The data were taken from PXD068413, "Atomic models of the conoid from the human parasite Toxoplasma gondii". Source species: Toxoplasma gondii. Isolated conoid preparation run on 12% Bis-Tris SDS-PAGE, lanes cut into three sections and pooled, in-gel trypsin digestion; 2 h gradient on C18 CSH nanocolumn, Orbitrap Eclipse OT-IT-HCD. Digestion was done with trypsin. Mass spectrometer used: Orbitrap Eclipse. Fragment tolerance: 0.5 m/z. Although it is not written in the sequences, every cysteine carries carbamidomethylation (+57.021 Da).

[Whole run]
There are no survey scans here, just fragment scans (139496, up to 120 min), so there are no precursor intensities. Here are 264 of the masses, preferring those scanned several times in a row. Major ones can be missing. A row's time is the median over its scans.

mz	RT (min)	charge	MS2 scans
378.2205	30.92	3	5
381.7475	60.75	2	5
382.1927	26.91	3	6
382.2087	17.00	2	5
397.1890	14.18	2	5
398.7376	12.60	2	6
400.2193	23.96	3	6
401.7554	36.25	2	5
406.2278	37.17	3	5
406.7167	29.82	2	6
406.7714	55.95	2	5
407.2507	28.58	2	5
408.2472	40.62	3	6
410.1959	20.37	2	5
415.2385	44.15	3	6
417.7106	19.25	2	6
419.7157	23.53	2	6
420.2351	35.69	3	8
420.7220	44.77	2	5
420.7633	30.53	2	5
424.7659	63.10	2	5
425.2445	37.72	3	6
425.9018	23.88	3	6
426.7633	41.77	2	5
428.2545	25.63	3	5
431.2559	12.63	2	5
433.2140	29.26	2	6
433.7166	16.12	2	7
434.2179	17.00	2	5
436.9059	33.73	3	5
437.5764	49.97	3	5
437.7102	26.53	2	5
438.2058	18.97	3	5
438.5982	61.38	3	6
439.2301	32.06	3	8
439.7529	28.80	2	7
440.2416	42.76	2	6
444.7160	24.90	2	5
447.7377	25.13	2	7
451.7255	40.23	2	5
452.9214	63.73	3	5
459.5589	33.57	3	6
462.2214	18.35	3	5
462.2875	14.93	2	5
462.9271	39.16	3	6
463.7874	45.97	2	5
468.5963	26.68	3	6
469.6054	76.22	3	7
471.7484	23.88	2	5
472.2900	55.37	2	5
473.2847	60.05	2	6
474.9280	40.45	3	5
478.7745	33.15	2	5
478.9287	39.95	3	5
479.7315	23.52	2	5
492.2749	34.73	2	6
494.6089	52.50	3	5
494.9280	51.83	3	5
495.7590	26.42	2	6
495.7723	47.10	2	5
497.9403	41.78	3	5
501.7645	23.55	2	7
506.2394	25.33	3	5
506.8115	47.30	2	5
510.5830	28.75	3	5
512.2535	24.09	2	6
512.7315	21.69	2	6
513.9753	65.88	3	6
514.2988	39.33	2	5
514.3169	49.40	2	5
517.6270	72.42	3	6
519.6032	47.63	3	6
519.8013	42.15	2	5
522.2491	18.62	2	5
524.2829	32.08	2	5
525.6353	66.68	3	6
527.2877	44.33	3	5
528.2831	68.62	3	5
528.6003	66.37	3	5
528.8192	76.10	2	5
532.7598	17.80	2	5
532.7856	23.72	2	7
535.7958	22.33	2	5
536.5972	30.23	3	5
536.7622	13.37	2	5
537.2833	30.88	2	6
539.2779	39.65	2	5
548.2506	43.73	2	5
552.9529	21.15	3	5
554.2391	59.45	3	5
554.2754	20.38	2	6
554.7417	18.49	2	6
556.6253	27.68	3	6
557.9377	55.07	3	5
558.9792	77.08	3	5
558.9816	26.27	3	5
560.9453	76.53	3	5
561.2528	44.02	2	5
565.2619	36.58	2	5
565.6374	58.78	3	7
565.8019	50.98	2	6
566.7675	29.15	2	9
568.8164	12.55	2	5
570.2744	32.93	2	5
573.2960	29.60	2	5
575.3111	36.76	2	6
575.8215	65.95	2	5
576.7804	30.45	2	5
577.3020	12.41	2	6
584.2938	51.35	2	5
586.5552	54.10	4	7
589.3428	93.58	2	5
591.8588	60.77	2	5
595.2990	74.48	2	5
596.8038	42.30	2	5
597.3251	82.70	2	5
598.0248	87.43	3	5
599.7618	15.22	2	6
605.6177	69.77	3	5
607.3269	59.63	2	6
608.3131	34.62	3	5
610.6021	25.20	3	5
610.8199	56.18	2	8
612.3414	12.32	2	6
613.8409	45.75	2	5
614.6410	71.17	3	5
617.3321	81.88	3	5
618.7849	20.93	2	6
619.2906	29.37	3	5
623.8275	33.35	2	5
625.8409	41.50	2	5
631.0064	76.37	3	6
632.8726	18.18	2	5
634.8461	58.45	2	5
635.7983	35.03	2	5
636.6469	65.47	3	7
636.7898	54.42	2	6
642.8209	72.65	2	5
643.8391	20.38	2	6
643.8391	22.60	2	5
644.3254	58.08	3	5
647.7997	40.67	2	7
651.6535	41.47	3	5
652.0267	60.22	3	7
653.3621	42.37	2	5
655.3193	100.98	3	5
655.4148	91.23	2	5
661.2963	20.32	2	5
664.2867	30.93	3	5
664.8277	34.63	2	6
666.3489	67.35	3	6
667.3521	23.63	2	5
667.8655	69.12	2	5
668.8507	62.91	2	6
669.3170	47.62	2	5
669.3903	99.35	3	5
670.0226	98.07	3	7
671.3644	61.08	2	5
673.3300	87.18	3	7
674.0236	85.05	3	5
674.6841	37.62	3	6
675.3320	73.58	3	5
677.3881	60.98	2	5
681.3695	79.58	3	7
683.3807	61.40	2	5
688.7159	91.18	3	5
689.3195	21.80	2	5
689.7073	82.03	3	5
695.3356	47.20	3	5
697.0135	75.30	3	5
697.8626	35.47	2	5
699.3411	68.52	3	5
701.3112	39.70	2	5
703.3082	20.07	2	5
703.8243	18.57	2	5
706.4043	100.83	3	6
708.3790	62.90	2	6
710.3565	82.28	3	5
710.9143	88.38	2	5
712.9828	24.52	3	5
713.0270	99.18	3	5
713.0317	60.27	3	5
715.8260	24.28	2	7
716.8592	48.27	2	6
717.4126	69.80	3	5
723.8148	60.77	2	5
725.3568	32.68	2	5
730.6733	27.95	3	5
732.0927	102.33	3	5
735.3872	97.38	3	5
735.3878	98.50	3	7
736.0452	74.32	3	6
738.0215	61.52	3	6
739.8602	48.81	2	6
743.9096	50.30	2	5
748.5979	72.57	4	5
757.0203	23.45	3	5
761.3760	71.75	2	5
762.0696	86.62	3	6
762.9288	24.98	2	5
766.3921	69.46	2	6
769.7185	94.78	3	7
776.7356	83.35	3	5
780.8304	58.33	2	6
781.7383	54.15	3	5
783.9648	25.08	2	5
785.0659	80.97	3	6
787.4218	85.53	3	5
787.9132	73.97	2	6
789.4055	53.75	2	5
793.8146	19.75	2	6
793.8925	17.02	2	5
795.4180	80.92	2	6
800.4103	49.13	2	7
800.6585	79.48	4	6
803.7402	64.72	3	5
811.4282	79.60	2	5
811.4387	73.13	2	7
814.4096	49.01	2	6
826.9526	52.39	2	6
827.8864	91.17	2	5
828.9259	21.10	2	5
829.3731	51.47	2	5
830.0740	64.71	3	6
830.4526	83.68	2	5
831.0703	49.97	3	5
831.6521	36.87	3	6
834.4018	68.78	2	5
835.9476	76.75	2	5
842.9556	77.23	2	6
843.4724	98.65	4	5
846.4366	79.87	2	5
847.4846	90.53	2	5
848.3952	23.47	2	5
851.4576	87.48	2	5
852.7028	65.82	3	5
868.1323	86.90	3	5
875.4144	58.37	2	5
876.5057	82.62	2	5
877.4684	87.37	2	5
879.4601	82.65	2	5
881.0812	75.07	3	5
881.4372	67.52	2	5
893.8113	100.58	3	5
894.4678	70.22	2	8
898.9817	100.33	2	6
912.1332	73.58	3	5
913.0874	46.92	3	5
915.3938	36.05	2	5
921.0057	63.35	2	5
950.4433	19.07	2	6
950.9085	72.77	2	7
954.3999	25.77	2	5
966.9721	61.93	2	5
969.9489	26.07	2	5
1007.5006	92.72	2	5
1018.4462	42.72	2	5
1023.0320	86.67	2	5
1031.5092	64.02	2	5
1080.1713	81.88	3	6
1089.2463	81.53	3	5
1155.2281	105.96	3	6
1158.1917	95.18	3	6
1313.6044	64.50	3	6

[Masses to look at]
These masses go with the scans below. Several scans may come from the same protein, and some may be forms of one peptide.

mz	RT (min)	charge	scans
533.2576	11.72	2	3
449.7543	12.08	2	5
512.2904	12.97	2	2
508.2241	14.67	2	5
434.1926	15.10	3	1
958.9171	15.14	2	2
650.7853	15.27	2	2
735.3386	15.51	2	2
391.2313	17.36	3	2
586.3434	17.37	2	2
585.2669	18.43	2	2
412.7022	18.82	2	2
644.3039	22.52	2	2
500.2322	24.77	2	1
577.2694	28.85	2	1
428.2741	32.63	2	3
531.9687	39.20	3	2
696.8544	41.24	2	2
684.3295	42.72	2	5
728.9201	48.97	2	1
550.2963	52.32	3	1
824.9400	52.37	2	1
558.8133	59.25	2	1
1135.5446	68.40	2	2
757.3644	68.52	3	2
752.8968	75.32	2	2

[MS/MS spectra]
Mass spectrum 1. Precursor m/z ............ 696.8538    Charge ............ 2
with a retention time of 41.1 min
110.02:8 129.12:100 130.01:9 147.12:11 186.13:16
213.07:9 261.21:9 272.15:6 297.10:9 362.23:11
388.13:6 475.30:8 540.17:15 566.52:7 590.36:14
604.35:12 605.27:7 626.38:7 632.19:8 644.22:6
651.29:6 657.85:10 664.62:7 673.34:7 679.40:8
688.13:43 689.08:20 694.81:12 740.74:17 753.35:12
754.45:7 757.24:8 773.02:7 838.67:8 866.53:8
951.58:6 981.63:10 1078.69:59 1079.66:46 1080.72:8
Call: EGKPDLYDLTGGK (0.99)
Ion assignments:
mz,ion
129.12,y1-18
1078.69,y10
1079.66,y10 M+1
688.13,p-18(2+)
186.13,y2-18
590.36,y6
753.35,y7
147.12,y1
362.23,y4
981.63,y9
297.10,b3-18
261.21,y3
475.30,y5
866.53,y8
754.45,y7 M+1

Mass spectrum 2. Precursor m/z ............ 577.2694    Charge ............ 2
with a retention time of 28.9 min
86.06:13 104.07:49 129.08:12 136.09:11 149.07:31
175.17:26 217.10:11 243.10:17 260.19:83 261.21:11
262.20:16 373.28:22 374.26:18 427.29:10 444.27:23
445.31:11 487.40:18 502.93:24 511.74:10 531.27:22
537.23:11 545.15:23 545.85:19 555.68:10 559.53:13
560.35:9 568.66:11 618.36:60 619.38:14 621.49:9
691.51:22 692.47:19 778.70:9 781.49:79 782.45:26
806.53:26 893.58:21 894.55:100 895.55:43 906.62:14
Call: MQLYSSPGDR (0.99)
Ion assignments:
mz,ion
894.55,y8
260.19,b2
781.49,y7
618.36,y6
895.55,y8 M+1
175.17,y1
782.45,y7 M+1
444.27,y4
531.27,y5
373.28,b3
243.10,b2-17
619.38,y6 M+1
86.06,imm L/I
136.09,imm Y
427.29,y4-17
511.74,y9(2+)

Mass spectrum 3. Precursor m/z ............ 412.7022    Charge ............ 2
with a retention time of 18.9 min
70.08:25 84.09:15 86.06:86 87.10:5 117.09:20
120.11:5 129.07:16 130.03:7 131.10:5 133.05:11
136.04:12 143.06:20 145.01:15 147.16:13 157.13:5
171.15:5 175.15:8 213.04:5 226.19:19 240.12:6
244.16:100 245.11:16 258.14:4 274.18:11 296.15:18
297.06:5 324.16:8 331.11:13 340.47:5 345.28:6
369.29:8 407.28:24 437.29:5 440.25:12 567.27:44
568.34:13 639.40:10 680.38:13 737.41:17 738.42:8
Call: SGLCYPK (0.99)
Ion assignments:
mz,ion
244.16,y2
86.06,imm L/I
567.27,y4
70.08,imm P
407.28,y3
117.09,a2
226.19,y2-18
737.41,y6
129.07,y1-18
145.01,b2
680.38,y5
568.34,y4 M+1
147.16,y1
136.04,imm Y
369.29,y6(2+)
738.42,y6 M+1
240.12,b3-18
258.14,b3

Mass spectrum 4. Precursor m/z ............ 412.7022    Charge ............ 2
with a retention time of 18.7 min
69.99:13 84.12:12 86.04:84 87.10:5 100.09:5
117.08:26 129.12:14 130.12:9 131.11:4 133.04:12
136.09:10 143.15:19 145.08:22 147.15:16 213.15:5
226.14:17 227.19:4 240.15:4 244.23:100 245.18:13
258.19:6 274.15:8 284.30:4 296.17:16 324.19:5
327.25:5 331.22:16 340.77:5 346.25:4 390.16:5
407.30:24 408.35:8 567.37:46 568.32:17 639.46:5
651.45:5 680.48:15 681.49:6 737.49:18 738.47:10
Same precursor as scan 3 and at about the same time. Recurring here: that scan's b2, b3, y1, y2, y3, y4, y5 and y6.
Call: SGLCYPK (0.99)
Ion assignments:
mz,ion
244.23,y2
86.04,imm L/I
567.37,y4
117.08,a2
407.30,y3
145.08,b2
737.49,y6
568.32,y4 M+1
226.14,y2-18
147.15,y1
680.48,y5
129.12,y1-18
69.99,imm P
738.47,y6 M+1
136.09,imm Y
408.35,y3 M+1
258.19,b3
681.49,y5 M+1
340.77,y5(2+)
284.30,y4(2+)
240.15,b3-18

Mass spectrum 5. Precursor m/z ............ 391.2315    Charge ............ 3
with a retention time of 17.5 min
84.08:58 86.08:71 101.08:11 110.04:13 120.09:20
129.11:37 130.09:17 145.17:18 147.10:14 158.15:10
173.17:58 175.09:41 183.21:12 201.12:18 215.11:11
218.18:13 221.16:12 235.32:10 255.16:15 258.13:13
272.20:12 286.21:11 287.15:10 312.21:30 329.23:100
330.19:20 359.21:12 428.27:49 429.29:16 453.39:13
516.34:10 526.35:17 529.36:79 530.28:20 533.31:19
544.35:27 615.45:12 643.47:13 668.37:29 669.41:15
Call: KTGVTGVTVGPR (0.99)
Ion assignments:
mz,ion
329.23,y3
529.36,y5
428.27,y4
175.09,y1
312.21,y3-17
668.37,y7-17
544.35,b6
530.28,y5 M+1
526.35,b6-18
429.29,y4 M+1
255.16,y2-17
669.41,y7-17 M+1
643.47,b7
272.20,y2
101.08,a1
158.15,y1-17

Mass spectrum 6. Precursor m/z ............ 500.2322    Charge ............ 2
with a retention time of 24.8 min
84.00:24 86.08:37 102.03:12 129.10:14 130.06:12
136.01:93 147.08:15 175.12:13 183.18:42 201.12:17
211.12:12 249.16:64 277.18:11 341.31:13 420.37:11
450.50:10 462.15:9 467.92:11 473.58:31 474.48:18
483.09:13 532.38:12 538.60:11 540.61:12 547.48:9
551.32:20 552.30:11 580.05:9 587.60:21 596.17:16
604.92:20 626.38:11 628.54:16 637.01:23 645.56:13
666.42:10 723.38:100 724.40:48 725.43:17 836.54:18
Call: YLGDMTGSR (0.99)
Ion assignments:
mz,ion
723.38,y7
249.16,a2
724.40,y7 M+1
86.08,imm L/I
551.32,y5
836.54,y8
175.12,y1
420.37,y4
277.18,b2
666.42,y6

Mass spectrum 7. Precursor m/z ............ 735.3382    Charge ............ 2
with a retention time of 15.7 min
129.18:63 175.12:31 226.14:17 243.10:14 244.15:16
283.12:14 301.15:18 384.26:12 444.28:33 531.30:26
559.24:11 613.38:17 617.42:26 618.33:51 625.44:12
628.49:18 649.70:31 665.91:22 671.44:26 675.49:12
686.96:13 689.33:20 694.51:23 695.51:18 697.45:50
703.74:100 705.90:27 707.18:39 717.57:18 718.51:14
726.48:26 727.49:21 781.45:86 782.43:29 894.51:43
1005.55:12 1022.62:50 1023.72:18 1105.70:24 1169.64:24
Against scan 2, this peptide measures about 316.14 Da heavier. The peaks in common include that scan's y1, y4, y5, y6, y7 and y8. Shifted by that mass: scan 2's b3 to 689.33 (b6 here).
Call: GDKM[Oxidation]QLYSSPGDR (0.99)
Ion assignments:
mz,ion
781.45,y7
618.33,y6
1022.62,y9
894.51,y8
707.18,y12(2+)
444.28,y4
649.70,y11(2+)
175.12,y1
782.43,y7 M+1
671.44,b6-18
531.30,y5
726.48,p-18(2+)
1169.64,y10
689.33,b6
301.15,b3
1023.72,y9 M+1
283.12,b3-18
1005.55,y9-17
559.24,b5-17

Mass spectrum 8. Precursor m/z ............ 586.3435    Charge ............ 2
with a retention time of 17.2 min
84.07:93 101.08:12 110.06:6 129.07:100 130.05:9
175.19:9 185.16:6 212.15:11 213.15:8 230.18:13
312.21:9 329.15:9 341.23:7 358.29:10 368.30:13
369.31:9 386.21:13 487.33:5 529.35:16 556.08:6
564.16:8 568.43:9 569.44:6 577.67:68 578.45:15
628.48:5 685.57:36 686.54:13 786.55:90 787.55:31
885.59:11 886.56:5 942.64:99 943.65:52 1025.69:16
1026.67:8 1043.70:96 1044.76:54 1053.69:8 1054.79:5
Same neutral mass as scan 5, in a different charge state and at about the same time. The peaks in common include that scan's y1, y3 and y5.
Call: KTGVTGVTVGPR (0.99)
Ion assignments:
mz,ion
942.64,y10
1043.70,y11
786.55,y8
577.67,p-18(2+)
1044.76,y11 M+1
943.65,y10 M+1
685.57,y7
787.55,y8 M+1
529.35,y5
1025.69,y11-18
686.54,y7 M+1
386.21,b4
230.18,b2
368.30,b4-18
101.08,a1
212.15,b2-18
885.59,y9
358.29,a4
175.19,y1
329.15,y3
312.21,y3-17
628.48,y6
487.33,b5
886.56,y9 M+1

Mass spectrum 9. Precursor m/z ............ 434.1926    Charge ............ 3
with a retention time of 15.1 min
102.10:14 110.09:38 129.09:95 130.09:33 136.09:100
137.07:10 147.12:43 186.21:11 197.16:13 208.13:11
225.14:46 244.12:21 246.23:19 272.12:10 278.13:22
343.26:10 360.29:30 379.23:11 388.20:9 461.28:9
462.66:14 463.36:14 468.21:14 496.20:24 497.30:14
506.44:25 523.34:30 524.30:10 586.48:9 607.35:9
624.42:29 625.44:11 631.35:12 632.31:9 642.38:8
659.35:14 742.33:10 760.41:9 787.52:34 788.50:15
Call: ECSHYTYNVK (0.99)
Ion assignments:
mz,ion
136.09,imm Y
129.09,y1-18
147.12,y1
110.09,imm H
787.52,y6
523.34,y4
360.29,y3
624.42,y5
506.44,y8(2+)
496.20,b4-18
246.23,y2
788.50,y6 M+1
102.10,a1
625.44,y5 M+1
343.26,y3-17
272.12,b2-18
524.30,y4 M+1
586.48,y9(2+)
607.35,y5-17

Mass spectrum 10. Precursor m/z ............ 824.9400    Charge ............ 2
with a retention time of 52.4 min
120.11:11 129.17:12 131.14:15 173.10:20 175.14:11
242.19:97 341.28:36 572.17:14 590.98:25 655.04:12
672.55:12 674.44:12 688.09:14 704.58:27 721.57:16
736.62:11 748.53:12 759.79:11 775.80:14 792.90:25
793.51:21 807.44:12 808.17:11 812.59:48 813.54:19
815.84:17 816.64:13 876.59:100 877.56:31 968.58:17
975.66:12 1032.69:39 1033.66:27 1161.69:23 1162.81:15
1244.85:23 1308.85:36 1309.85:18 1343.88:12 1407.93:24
Call: LQVFEGVPTM[Oxidation]VERK (0.90)
Ion assignments:
mz,ion
876.59,y7
242.19,b2
1032.69,y9
1308.85,y11
341.28,b3
877.56,y7 M+1
1033.66,y9 M+1
704.58,y12(2+)
1407.93,y12
1161.69,y10
1309.85,y11 M+1
815.84,p-18(2+)
1162.81,y10 M+1
975.66,y8
655.04,y11(2+)
129.17,y1-18
674.44,b6
120.11,imm F

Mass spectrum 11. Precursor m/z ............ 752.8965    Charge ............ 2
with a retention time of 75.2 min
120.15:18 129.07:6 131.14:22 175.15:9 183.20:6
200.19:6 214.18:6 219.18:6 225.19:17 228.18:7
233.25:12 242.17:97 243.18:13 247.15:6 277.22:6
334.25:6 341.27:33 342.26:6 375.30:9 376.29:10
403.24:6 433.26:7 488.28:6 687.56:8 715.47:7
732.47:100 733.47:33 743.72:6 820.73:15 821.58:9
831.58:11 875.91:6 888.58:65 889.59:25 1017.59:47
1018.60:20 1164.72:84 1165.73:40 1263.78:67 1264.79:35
Relative to scan 10, this peptide measures about 144.09 Da lighter. The peaks in common include that scan's b2 and b3. Moved by the same mass: scan 10's y7 to 732.47 (y6 here), y8 to 831.58 (y7 here), y9 to 888.58 (y8 here), y10 to 1017.59 (y9 here), y11 to 1164.72 (y10 here).
Call: LQVFEGVPTMVER (0.99)
Ion assignments:
mz,ion
732.47,y6
242.17,b2
1164.72,y10
1263.78,y11
888.58,y8
1017.59,y9
1165.73,y10 M+1
1264.79,y11 M+1
341.27,b3
733.47,y6 M+1
889.59,y8 M+1
1018.60,y9 M+1
120.15,imm F
225.19,b2-17
831.58,y7
175.15,y1
687.56,y12-18(2+)
715.47,y6-17
214.18,a2
488.28,b4
403.24,y3

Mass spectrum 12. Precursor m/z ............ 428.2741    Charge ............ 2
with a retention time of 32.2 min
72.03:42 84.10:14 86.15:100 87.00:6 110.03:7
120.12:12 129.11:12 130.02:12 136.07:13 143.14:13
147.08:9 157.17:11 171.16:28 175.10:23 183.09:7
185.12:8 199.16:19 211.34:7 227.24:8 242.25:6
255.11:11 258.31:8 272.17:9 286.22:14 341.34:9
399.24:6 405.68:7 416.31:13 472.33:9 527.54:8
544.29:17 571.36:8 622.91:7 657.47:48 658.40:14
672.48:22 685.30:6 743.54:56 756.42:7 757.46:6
Call: no reliable match

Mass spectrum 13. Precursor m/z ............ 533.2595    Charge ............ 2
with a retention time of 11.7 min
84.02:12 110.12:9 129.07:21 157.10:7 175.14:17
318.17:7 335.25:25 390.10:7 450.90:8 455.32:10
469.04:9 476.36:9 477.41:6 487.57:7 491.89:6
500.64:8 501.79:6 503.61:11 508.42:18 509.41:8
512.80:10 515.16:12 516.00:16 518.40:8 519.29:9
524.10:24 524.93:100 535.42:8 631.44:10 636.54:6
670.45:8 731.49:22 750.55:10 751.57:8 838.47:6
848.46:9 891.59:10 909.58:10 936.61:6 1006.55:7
Call: RASSLSECR (0.99)
Ion assignments:
mz,ion
335.25,y2
731.49,b7
129.07,a1
175.14,y1
515.16,b5
891.59,b8
909.58,y8
455.32,y8(2+)
318.17,y2-17
157.10,y1-18
838.47,y7

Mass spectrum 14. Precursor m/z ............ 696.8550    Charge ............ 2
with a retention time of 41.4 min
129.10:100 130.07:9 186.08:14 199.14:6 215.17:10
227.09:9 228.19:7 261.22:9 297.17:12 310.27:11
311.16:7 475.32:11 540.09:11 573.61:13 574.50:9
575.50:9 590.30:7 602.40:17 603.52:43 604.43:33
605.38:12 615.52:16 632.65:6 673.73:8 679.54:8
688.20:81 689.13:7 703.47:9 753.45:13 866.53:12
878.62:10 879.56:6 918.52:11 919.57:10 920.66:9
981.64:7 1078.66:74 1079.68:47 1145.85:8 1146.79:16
Same precursor as scan 1 and at about the same time. Shared peaks include that scan's y3, y5, y6, y7, y8, y9 and y10.
Call: EGKPDLYDLTGGK (0.99)
Ion assignments:
mz,ion
129.10,y1-18
688.20,p-18(2+)
1078.66,y10
1079.68,y10 M+1
753.45,y7
866.53,y8
297.17,b3-18
475.32,y5
918.52,b8
540.09,y10(2+)
261.22,y3
981.64,y9
590.30,y6
632.65,y12(2+)

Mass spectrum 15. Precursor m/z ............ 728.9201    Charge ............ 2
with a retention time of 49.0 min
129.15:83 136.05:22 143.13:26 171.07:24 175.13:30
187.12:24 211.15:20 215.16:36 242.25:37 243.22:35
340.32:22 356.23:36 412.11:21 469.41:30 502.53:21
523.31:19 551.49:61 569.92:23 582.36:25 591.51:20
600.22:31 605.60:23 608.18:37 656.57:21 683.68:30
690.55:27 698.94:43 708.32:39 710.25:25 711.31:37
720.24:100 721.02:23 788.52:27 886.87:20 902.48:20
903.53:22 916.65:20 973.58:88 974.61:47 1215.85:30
Call: ELLKGQQIICVR (0.99)
Ion assignments:
mz,ion
720.24,p-18(2+)
973.58,y8
551.49,y9(2+)
974.61,y8 M+1
608.18,y10(2+)
356.23,b3
215.16,a2
175.13,y1
788.52,y6
916.65,y7
523.31,b5-18

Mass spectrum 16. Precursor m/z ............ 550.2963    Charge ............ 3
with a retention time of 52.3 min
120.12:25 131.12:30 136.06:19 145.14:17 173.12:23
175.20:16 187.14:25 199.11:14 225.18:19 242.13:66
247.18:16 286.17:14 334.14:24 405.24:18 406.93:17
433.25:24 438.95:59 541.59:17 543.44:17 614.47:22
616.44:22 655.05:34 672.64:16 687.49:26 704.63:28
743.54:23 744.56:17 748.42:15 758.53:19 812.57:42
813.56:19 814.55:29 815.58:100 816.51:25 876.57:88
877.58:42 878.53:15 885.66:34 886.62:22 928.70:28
The same neutral mass as scan 10, in a different charge state and at about the same time. The peaks in common include that scan's b2, y7, y11(2+) and y12(2+).
Call: LQVFEGVPTM[Oxidation]VERK (0.60)
Ion assignments:
mz,ion
876.57,y7
242.13,b2
438.95,y7(2+)
877.58,y7 M+1
655.05,y11(2+)
704.63,y12(2+)
120.12,imm F
225.18,b2-17
286.17,y2-17

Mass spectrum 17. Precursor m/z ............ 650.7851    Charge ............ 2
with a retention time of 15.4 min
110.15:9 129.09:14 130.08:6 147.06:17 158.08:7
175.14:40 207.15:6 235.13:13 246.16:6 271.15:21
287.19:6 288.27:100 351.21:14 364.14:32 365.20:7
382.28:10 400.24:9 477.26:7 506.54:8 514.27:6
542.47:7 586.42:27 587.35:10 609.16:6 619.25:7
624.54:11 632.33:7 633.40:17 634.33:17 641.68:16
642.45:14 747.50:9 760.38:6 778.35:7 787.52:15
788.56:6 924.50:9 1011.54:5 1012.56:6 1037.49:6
The same neutral mass as scan 9, at another charge and at about the same time. Shared peaks include scan 9's y1, y2, y5, y6 and y9(2+).
Call: ECSHYTYNVK (0.99)
Ion assignments:
mz,ion
586.42,y9(2+)
147.06,y1
641.68,p-18(2+)
787.52,y6
129.09,y1-18
624.54,y5
924.50,y7
110.15,imm H
778.35,b6
760.38,b6-18
514.27,b4
1037.49,b8-18
246.16,y2
788.56,y6 M+1
1011.54,y8

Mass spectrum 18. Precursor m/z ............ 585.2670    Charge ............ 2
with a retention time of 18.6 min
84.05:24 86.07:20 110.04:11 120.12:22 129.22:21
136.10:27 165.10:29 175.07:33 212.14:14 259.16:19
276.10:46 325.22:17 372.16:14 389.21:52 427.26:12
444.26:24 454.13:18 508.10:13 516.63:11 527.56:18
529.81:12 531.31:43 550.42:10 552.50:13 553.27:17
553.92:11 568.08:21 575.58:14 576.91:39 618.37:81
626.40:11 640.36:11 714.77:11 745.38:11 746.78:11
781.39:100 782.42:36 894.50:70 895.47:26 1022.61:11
Compared with scan 2, the neutral mass is about 16.00 Da heavier. The peaks in common include that scan's y1, y4, y5, y6, y7 and y8. Shifted by that mass: scan 2's b2 to 276.10, b3 to 389.21.
Call: M[Oxidation]QLYSSPGDR (0.99)
Ion assignments:
mz,ion
781.39,y7
618.37,y6
894.50,y8
389.21,b3
276.10,b2
531.31,y5
782.42,y7 M+1
175.07,y1
136.10,imm Y
895.47,y8 M+1
444.26,y4
120.12,a1
86.07,imm L/I
259.16,b2-17
372.16,b3-17
427.26,y4-17
1022.61,y9

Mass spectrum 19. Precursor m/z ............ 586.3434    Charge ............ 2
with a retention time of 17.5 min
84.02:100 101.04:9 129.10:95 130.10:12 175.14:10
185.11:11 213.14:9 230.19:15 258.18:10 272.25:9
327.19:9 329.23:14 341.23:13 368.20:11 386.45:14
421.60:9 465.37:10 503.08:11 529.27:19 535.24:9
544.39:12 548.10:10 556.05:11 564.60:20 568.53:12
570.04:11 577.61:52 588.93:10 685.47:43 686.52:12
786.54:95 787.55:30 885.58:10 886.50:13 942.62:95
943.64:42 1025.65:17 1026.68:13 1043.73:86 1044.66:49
The same precursor as scan 8 and at about the same time. The peaks in common include that scan's y1, y3, y5, y7, y8, y9, y10 and y11.
Call: KTGVTGVTVGPR (0.99)
Ion assignments:
mz,ion
786.54,y8
942.62,y10
1043.73,y11
577.61,p-18(2+)
1044.66,y11 M+1
685.47,y7
943.64,y10 M+1
787.55,y8 M+1
529.27,y5
1025.65,y11-18
230.19,b2
329.23,y3
386.45,b4
1026.68,y11-18 M+1
686.52,y7 M+1
544.39,b6
368.20,b4-18
175.14,y1
885.58,y9
213.14,b2-17
272.25,y2
101.04,a1

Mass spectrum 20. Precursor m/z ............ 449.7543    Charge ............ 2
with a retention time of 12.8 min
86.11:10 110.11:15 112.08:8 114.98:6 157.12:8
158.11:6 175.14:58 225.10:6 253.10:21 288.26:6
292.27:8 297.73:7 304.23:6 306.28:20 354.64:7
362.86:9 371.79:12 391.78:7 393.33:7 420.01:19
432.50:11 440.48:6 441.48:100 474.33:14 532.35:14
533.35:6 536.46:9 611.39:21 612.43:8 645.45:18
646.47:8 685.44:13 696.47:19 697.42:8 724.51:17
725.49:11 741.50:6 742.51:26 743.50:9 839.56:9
Call: RGPYHLR (0.95)
Ion assignments:
mz,ion
175.14,y1
742.51,y6
611.39,b5
306.28,b5(2+)
696.47,a6
724.51,b6
110.11,imm H
474.33,b4
685.44,y5
371.79,y6(2+)
86.11,imm L/I
743.50,y6 M+1
157.12,y1-18
612.43,b5 M+1
288.26,y2

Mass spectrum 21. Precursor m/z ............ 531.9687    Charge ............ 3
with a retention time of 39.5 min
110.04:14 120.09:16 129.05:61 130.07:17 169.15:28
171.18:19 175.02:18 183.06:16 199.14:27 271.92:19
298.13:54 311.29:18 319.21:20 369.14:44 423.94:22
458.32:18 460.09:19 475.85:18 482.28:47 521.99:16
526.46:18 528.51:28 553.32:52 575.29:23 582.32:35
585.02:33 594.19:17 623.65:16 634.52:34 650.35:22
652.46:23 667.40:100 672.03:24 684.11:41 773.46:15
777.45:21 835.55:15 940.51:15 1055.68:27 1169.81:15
Call: KVVVIDCQGHLLGR (0.99)
Ion assignments:
mz,ion
298.13,y5(2+)
684.11,y12(2+)
634.52,y11(2+)
585.02,y10(2+)
528.51,y9(2+)
1055.68,y9
652.46,y6
458.32,y4
175.02,y1
940.51,y8
110.04,imm H

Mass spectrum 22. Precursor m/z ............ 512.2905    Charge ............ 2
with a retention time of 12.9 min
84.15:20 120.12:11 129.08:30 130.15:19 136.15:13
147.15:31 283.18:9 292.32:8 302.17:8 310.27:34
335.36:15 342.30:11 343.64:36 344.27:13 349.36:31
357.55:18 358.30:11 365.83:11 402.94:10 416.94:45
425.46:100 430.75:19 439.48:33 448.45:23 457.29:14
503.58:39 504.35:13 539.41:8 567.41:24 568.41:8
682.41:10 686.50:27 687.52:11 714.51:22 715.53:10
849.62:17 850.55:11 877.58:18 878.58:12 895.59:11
Call: RGKPQFYK (0.99)
Ion assignments:
mz,ion
503.58,p-18(2+)
310.27,y2
439.48,b4 or b7(2+)
147.15,y1
129.08,a1 or y1-18
686.50,a6
567.41,b5
714.51,b6
877.58,b7
457.29,y3
136.15,imm Y
878.58,b7 M+1
120.12,imm F
342.30,b3
682.41,y5
715.53,b6 M+1
539.41,a5
292.32,y2-18

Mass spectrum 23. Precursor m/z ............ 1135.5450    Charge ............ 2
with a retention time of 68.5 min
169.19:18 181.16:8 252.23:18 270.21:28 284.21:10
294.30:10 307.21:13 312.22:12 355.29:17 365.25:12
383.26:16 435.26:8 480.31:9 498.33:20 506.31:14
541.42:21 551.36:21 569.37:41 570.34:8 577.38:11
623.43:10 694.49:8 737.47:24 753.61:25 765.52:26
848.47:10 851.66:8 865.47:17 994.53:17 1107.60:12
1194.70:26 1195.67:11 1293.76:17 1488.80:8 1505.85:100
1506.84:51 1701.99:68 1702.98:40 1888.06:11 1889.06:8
Call: APTIGEPVPDVSLEQCAAQCK (0.99)
Ion assignments:
mz,ion
1505.85,y13
1701.99,y15
1506.84,y13 M+1
569.37,b6
1702.98,y15 M+1
270.21,b3
1194.70,y10
765.52,b8
753.61,y13(2+)
737.47,y6
551.36,b6-18
541.42,a6
169.19,b2
252.23,b3-18
355.29,a4
865.47,y7
1293.76,y11
994.53,y8
383.26,b4
506.31,y4
307.21,y2
1107.60,y9
365.25,b4-18
577.38,y5
1888.06,y17
1195.67,y10 M+1
848.47,y7-17
1889.06,y17 M+1
1488.80,y13-17
570.34,b6 M+1
851.66,y15(2+)
435.26,y3

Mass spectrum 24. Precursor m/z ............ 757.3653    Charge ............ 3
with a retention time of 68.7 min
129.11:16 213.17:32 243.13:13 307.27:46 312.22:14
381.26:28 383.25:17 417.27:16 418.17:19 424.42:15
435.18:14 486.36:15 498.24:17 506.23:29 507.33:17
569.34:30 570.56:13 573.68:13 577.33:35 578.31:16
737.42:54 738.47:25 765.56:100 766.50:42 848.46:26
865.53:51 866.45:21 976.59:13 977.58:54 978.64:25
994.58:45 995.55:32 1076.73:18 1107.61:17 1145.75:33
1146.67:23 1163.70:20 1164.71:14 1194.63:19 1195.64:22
The same neutral mass as scan 23, at another charge and at about the same time. Recurring here: scan 23's y3, y4, y5, y6, y7, y8, y9 and y10.
Call: APTIGEPVPDVSLEQCAAQCK (0.99)
Ion assignments:
mz,ion
765.56,b8
977.58,b10
737.42,y6
865.53,y7
307.27,y2
994.58,y8
766.50,b8 M+1
577.33,y5
995.55,y8 M+1
569.34,b6
506.23,y4
848.46,y7-17
978.64,b10 M+1
738.47,y6 M+1
866.45,y7 M+1
1163.70,b12
1194.63,y10
1076.73,b11
383.25,b4
1107.61,y9
578.31,y5 M+1
417.27,y3-18
129.11,y1-18
1164.71,b12 M+1
435.18,y3
976.59,y8-18
573.68,b12-18(2+)

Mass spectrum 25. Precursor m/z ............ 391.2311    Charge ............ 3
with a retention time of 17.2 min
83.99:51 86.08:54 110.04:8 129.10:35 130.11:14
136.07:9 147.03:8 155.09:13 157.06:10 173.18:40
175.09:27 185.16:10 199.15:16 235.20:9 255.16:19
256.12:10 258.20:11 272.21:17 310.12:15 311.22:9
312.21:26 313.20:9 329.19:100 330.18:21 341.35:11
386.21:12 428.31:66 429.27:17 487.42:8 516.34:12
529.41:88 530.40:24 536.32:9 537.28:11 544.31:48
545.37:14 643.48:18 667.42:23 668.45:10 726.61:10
The same neutral mass as scan 19, at another charge and at about the same time. The peaks in common include that scan's b4, b6, y1, y2, y3 and y5.
Call: KTGVTGVTVGPR (0.99)
Ion assignments:
mz,ion
329.19,y3
529.41,y5
428.31,y4
544.31,b6
175.09,y1
312.21,y3-17
530.40,y5 M+1
667.42,y7-18
255.16,y2-17
643.48,b7
272.21,y2
429.27,y4 M+1
545.37,b6 M+1
386.21,b4
668.45,y7-18 M+1
487.42,b5

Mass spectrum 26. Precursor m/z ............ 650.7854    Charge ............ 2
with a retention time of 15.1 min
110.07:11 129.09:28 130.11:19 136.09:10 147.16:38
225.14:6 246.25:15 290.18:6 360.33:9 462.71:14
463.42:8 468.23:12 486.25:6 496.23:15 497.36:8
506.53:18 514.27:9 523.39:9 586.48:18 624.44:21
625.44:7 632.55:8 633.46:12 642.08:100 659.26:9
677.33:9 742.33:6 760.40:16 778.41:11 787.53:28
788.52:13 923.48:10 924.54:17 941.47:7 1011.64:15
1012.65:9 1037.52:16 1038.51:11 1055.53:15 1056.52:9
The same neutral mass as scan 9, at another charge and at about the same time. Shared peaks include scan 9's y1, y2, y3, y4, y5, y6, y8(2+) and y9(2+).
Call: ECSHYTYNVK (0.99)
Ion assignments:
mz,ion
642.08,p-18(2+)
147.16,y1
787.53,y6
624.44,y5
586.48,y9(2+)
506.53,y8(2+)
924.54,y7
1037.52,b8-18
760.40,b6-18
1055.53,b8
496.23,b4-18
246.25,y2
1011.64,y8
788.52,y6 M+1
1038.51,b8-18 M+1
778.41,b6
110.07,imm H
136.09,imm Y
923.48,b7-18
677.33,b5
514.27,b4
659.26,b5-18
1056.52,b8 M+1
360.33,y3
1012.65,y8 M+1
523.39,y4
941.47,b7
625.44,y5 M+1
290.18,b2
486.25,a4

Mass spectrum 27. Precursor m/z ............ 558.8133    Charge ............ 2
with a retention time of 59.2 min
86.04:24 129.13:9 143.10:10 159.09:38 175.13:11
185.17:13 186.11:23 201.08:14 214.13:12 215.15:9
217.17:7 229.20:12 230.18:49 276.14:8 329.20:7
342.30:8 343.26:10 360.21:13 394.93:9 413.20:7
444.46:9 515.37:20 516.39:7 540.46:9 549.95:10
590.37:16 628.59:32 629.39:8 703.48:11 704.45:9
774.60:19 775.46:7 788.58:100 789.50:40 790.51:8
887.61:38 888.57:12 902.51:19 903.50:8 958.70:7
Call: TGAVCLNILR (0.99)
Ion assignments:
mz,ion
788.58,y6
230.18,b3
789.50,y6 M+1
887.61,y7
159.09,b2
628.59,y5
86.04,imm L/I
515.37,y4
888.57,y7 M+1
175.13,y1
549.95,p-18(2+)
394.93,y6(2+)
444.46,y7(2+)
958.70,y8
516.39,y4 M+1
329.20,b4

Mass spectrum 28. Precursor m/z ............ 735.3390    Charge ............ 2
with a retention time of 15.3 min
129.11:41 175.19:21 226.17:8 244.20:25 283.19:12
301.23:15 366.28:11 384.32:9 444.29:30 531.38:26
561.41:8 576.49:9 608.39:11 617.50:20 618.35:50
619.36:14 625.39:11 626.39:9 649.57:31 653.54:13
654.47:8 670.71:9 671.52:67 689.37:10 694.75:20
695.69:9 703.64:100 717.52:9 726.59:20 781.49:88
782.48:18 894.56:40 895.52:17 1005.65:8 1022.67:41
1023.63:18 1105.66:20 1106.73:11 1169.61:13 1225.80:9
Same precursor as scan 7 and at about the same time. The peaks in common include that scan's y4, y5, y6, y7, y8, y9, y10 and y11(2+).
Call: GDKM[Oxidation]QLYSSPGDR (0.99)
Ion assignments:
mz,ion
781.49,y7
618.35,y6
1022.67,y9
894.56,y8
649.57,y11(2+)
444.29,y4
531.38,y5
175.19,y1
1105.66,b10-18
726.59,p-18(2+)
782.48,y7 M+1
1023.63,y9 M+1
895.52,y8 M+1
301.23,b3
619.36,y6 M+1
1169.61,y10
283.19,b3-18
1106.73,b10-18 M+1
689.37,b6
576.49,y10-18(2+) or b5

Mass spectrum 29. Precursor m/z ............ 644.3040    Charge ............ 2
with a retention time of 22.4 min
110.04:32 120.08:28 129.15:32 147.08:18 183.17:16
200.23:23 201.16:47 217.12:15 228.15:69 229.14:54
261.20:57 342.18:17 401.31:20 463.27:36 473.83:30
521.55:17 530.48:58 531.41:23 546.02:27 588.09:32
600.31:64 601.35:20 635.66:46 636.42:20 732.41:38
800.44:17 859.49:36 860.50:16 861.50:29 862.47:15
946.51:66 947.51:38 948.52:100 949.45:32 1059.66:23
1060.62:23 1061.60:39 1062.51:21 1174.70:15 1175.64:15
Call: LDLSCVHSDNK (0.99)
Ion assignments:
mz,ion
946.51,y8
600.31,y5
530.48,y9(2+)
261.20,y2
201.16,a2
635.66,p-18(2+)
947.51,y8 M+1
859.49,y7
463.27,y4
129.15,y1-18
588.09,y10(2+)
110.04,imm H
473.83,y8(2+)
1059.66,y9
601.35,y5 M+1
401.31,a4
147.08,y1
342.18,b3
860.50,y7 M+1
1174.70,y10

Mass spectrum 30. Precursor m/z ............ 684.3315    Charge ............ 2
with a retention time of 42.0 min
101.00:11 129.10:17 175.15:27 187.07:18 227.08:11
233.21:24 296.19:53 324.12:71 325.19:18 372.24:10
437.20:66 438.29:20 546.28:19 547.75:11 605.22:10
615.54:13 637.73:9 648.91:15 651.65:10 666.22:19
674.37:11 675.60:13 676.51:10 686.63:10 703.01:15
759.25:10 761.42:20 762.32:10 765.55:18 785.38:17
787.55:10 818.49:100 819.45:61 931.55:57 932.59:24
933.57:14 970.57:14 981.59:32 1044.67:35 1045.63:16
Call: CYLIGSGFSAHR (0.99)
Ion assignments:
mz,ion
818.49,y8
324.12,b2
437.20,b3
819.45,y8 M+1
931.55,y9
296.19,a2
1044.67,y10
175.15,y1
932.59,y9 M+1
761.42,y7
438.29,b3 M+1
1045.63,y10 M+1
675.60,p-18(2+)
674.37,y6
762.32,y7 M+1
372.24,y7-18(2+)

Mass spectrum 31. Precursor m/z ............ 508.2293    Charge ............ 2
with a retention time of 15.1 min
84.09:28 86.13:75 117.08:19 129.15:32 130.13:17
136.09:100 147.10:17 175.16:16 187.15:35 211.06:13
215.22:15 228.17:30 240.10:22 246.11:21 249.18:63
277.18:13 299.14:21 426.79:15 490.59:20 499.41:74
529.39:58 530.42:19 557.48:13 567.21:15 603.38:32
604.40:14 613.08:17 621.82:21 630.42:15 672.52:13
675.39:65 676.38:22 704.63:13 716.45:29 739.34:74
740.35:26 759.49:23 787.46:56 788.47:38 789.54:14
Against scan 6, this peptide measures about 15.99 Da heavier. Shared peaks include that scan's b2 and y1. Shifted by that mass: that scan's y5 to 567.21, y7 to 739.34.
Call: YLGDM[Oxidation]TGSR (0.98)
Ion assignments:
mz,ion
86.13,imm L/I
499.41,p-18(2+)
739.34,y7
249.18,a2
740.35,y7 M+1
175.16,y1
567.21,y5
426.79,y8(2+)
277.18,b2

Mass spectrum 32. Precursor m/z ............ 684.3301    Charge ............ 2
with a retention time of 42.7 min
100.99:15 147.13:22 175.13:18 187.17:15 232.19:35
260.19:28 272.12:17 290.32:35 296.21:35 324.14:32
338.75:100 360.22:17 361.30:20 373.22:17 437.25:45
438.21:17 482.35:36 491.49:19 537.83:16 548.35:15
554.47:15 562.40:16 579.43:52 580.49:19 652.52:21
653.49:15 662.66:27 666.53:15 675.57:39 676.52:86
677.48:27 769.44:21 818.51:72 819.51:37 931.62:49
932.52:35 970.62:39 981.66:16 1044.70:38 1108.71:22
Same precursor as scan 30. Recurring here: that scan's b2, b3, y1, y8, y9 and y10.
Call: CYLIGSGFSAHR (0.90)
Ion assignments:
mz,ion
818.51,y8
579.43,a5
931.62,y9
437.25,b3
675.57,p-18(2+)
1044.70,y10
819.51,y8 M+1
296.21,a2
932.52,y9 M+1
324.14,b2
175.13,y1
438.21,b3 M+1

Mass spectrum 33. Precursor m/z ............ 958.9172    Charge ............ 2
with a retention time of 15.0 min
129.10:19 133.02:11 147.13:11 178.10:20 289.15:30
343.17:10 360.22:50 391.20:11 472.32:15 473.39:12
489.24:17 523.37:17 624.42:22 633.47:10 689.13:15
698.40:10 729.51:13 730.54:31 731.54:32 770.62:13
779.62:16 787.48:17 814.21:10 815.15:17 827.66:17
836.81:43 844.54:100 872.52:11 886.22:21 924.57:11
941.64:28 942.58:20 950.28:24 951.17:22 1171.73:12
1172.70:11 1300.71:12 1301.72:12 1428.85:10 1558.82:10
Against scan 26, the neutral mass is about 616.26 Da heavier. Shared peaks include that scan's y1, y4, y5, y6 and y7. Moved by the same mass, divided by the ion's charge: that scan's y8(2+) to 815.15 (y13(2+) here).
Call: CQAEKECSHYTYNVK (0.99)
Ion assignments:
mz,ion
360.22,b3 or y3
836.81,b13(2+)
289.15,b2
950.28,p-18(2+)
624.42,y5
886.22,b14(2+)
129.10,y1-18
787.48,y6
815.15,y13(2+)
523.37,y4
489.24,b4
779.62,y12(2+) or b12(2+)
472.32,b4-17
729.51,b6-17
1300.71,y10
1301.72,y10 M+1
1171.73,y9
147.13,y1
924.57,y7
133.02,a1
1172.70,y9 M+1
343.17,b3-17
1428.85,y11

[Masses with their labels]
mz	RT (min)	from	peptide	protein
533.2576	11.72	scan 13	RASSLSECR	MIC4
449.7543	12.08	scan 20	RGPYHLR	RPL13A
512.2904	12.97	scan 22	RGKPQFYK	MIC4
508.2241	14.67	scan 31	YLGDM[Oxidation]TGSR	MIC4
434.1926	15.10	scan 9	ECSHYTYNVK	MIC4
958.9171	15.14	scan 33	CQAEKECSHYTYNVK	MIC4
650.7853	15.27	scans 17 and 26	ECSHYTYNVK	MIC4
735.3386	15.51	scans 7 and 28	GDKM[Oxidation]QLYSSPGDR	MIC4
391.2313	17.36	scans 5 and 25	KTGVTGVTVGPR	MIC4
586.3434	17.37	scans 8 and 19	KTGVTGVTVGPR	MIC4
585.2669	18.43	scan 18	M[Oxidation]QLYSSPGDR	MIC4
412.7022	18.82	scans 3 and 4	SGLCYPK	MIC4
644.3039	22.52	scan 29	LDLSCVHSDNK	MIC4
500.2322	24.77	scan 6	YLGDMTGSR	MIC4
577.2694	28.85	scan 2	MQLYSSPGDR	MIC4
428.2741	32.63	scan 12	unlabelled	-
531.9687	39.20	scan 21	KVVVIDCQGHLLGR	RPL13A
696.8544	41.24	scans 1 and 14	EGKPDLYDLTGGK	MIC4
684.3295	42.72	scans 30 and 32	CYLIGSGFSAHR	MIC4
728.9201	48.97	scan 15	ELLKGQQIICVR	RPL13A
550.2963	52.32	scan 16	LQVFEGVPTM[Oxidation]VERK (uncertain)	RPL13A, if the peptide is right
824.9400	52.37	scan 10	LQVFEGVPTM[Oxidation]VERK	RPL13A
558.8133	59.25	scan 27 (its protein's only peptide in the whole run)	TGAVCLNILR	Ubiquitin conjugating enzyme E2, putative (A0A125YRY3) (rests on one peptide)
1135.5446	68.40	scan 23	APTIGEPVPDVSLEQCAAQCK	MIC4
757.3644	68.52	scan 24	APTIGEPVPDVSLEQCAAQCK	MIC4
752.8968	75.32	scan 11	LQVFEGVPTMVER	RPL13A

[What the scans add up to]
- Scans 1, 2, 3, 4, 5, 6, 7, 8, 9, 13, 14, 17, 18, 19, 22, 23, 24, 25, 26, 28, 29, 30, 31, 32 and 33: 13 peptides of Micronemal protein 4 (MIC4, Q9XZH7). These scans cover residues 64-74, 78-98, 119-131, 283-295, 366-377, 437-445, 448-486 and 539-550 of its 580 residues.
- Scans 10, 11, 15, 20 and 21: 5 peptides of Ribosomal protein RPL13A (RPL13A, A0A125YU06). These scans cover residues 88-101, 109-120, 151-157 and 185-198 of its 286 residues. Scan 16 may belong here too.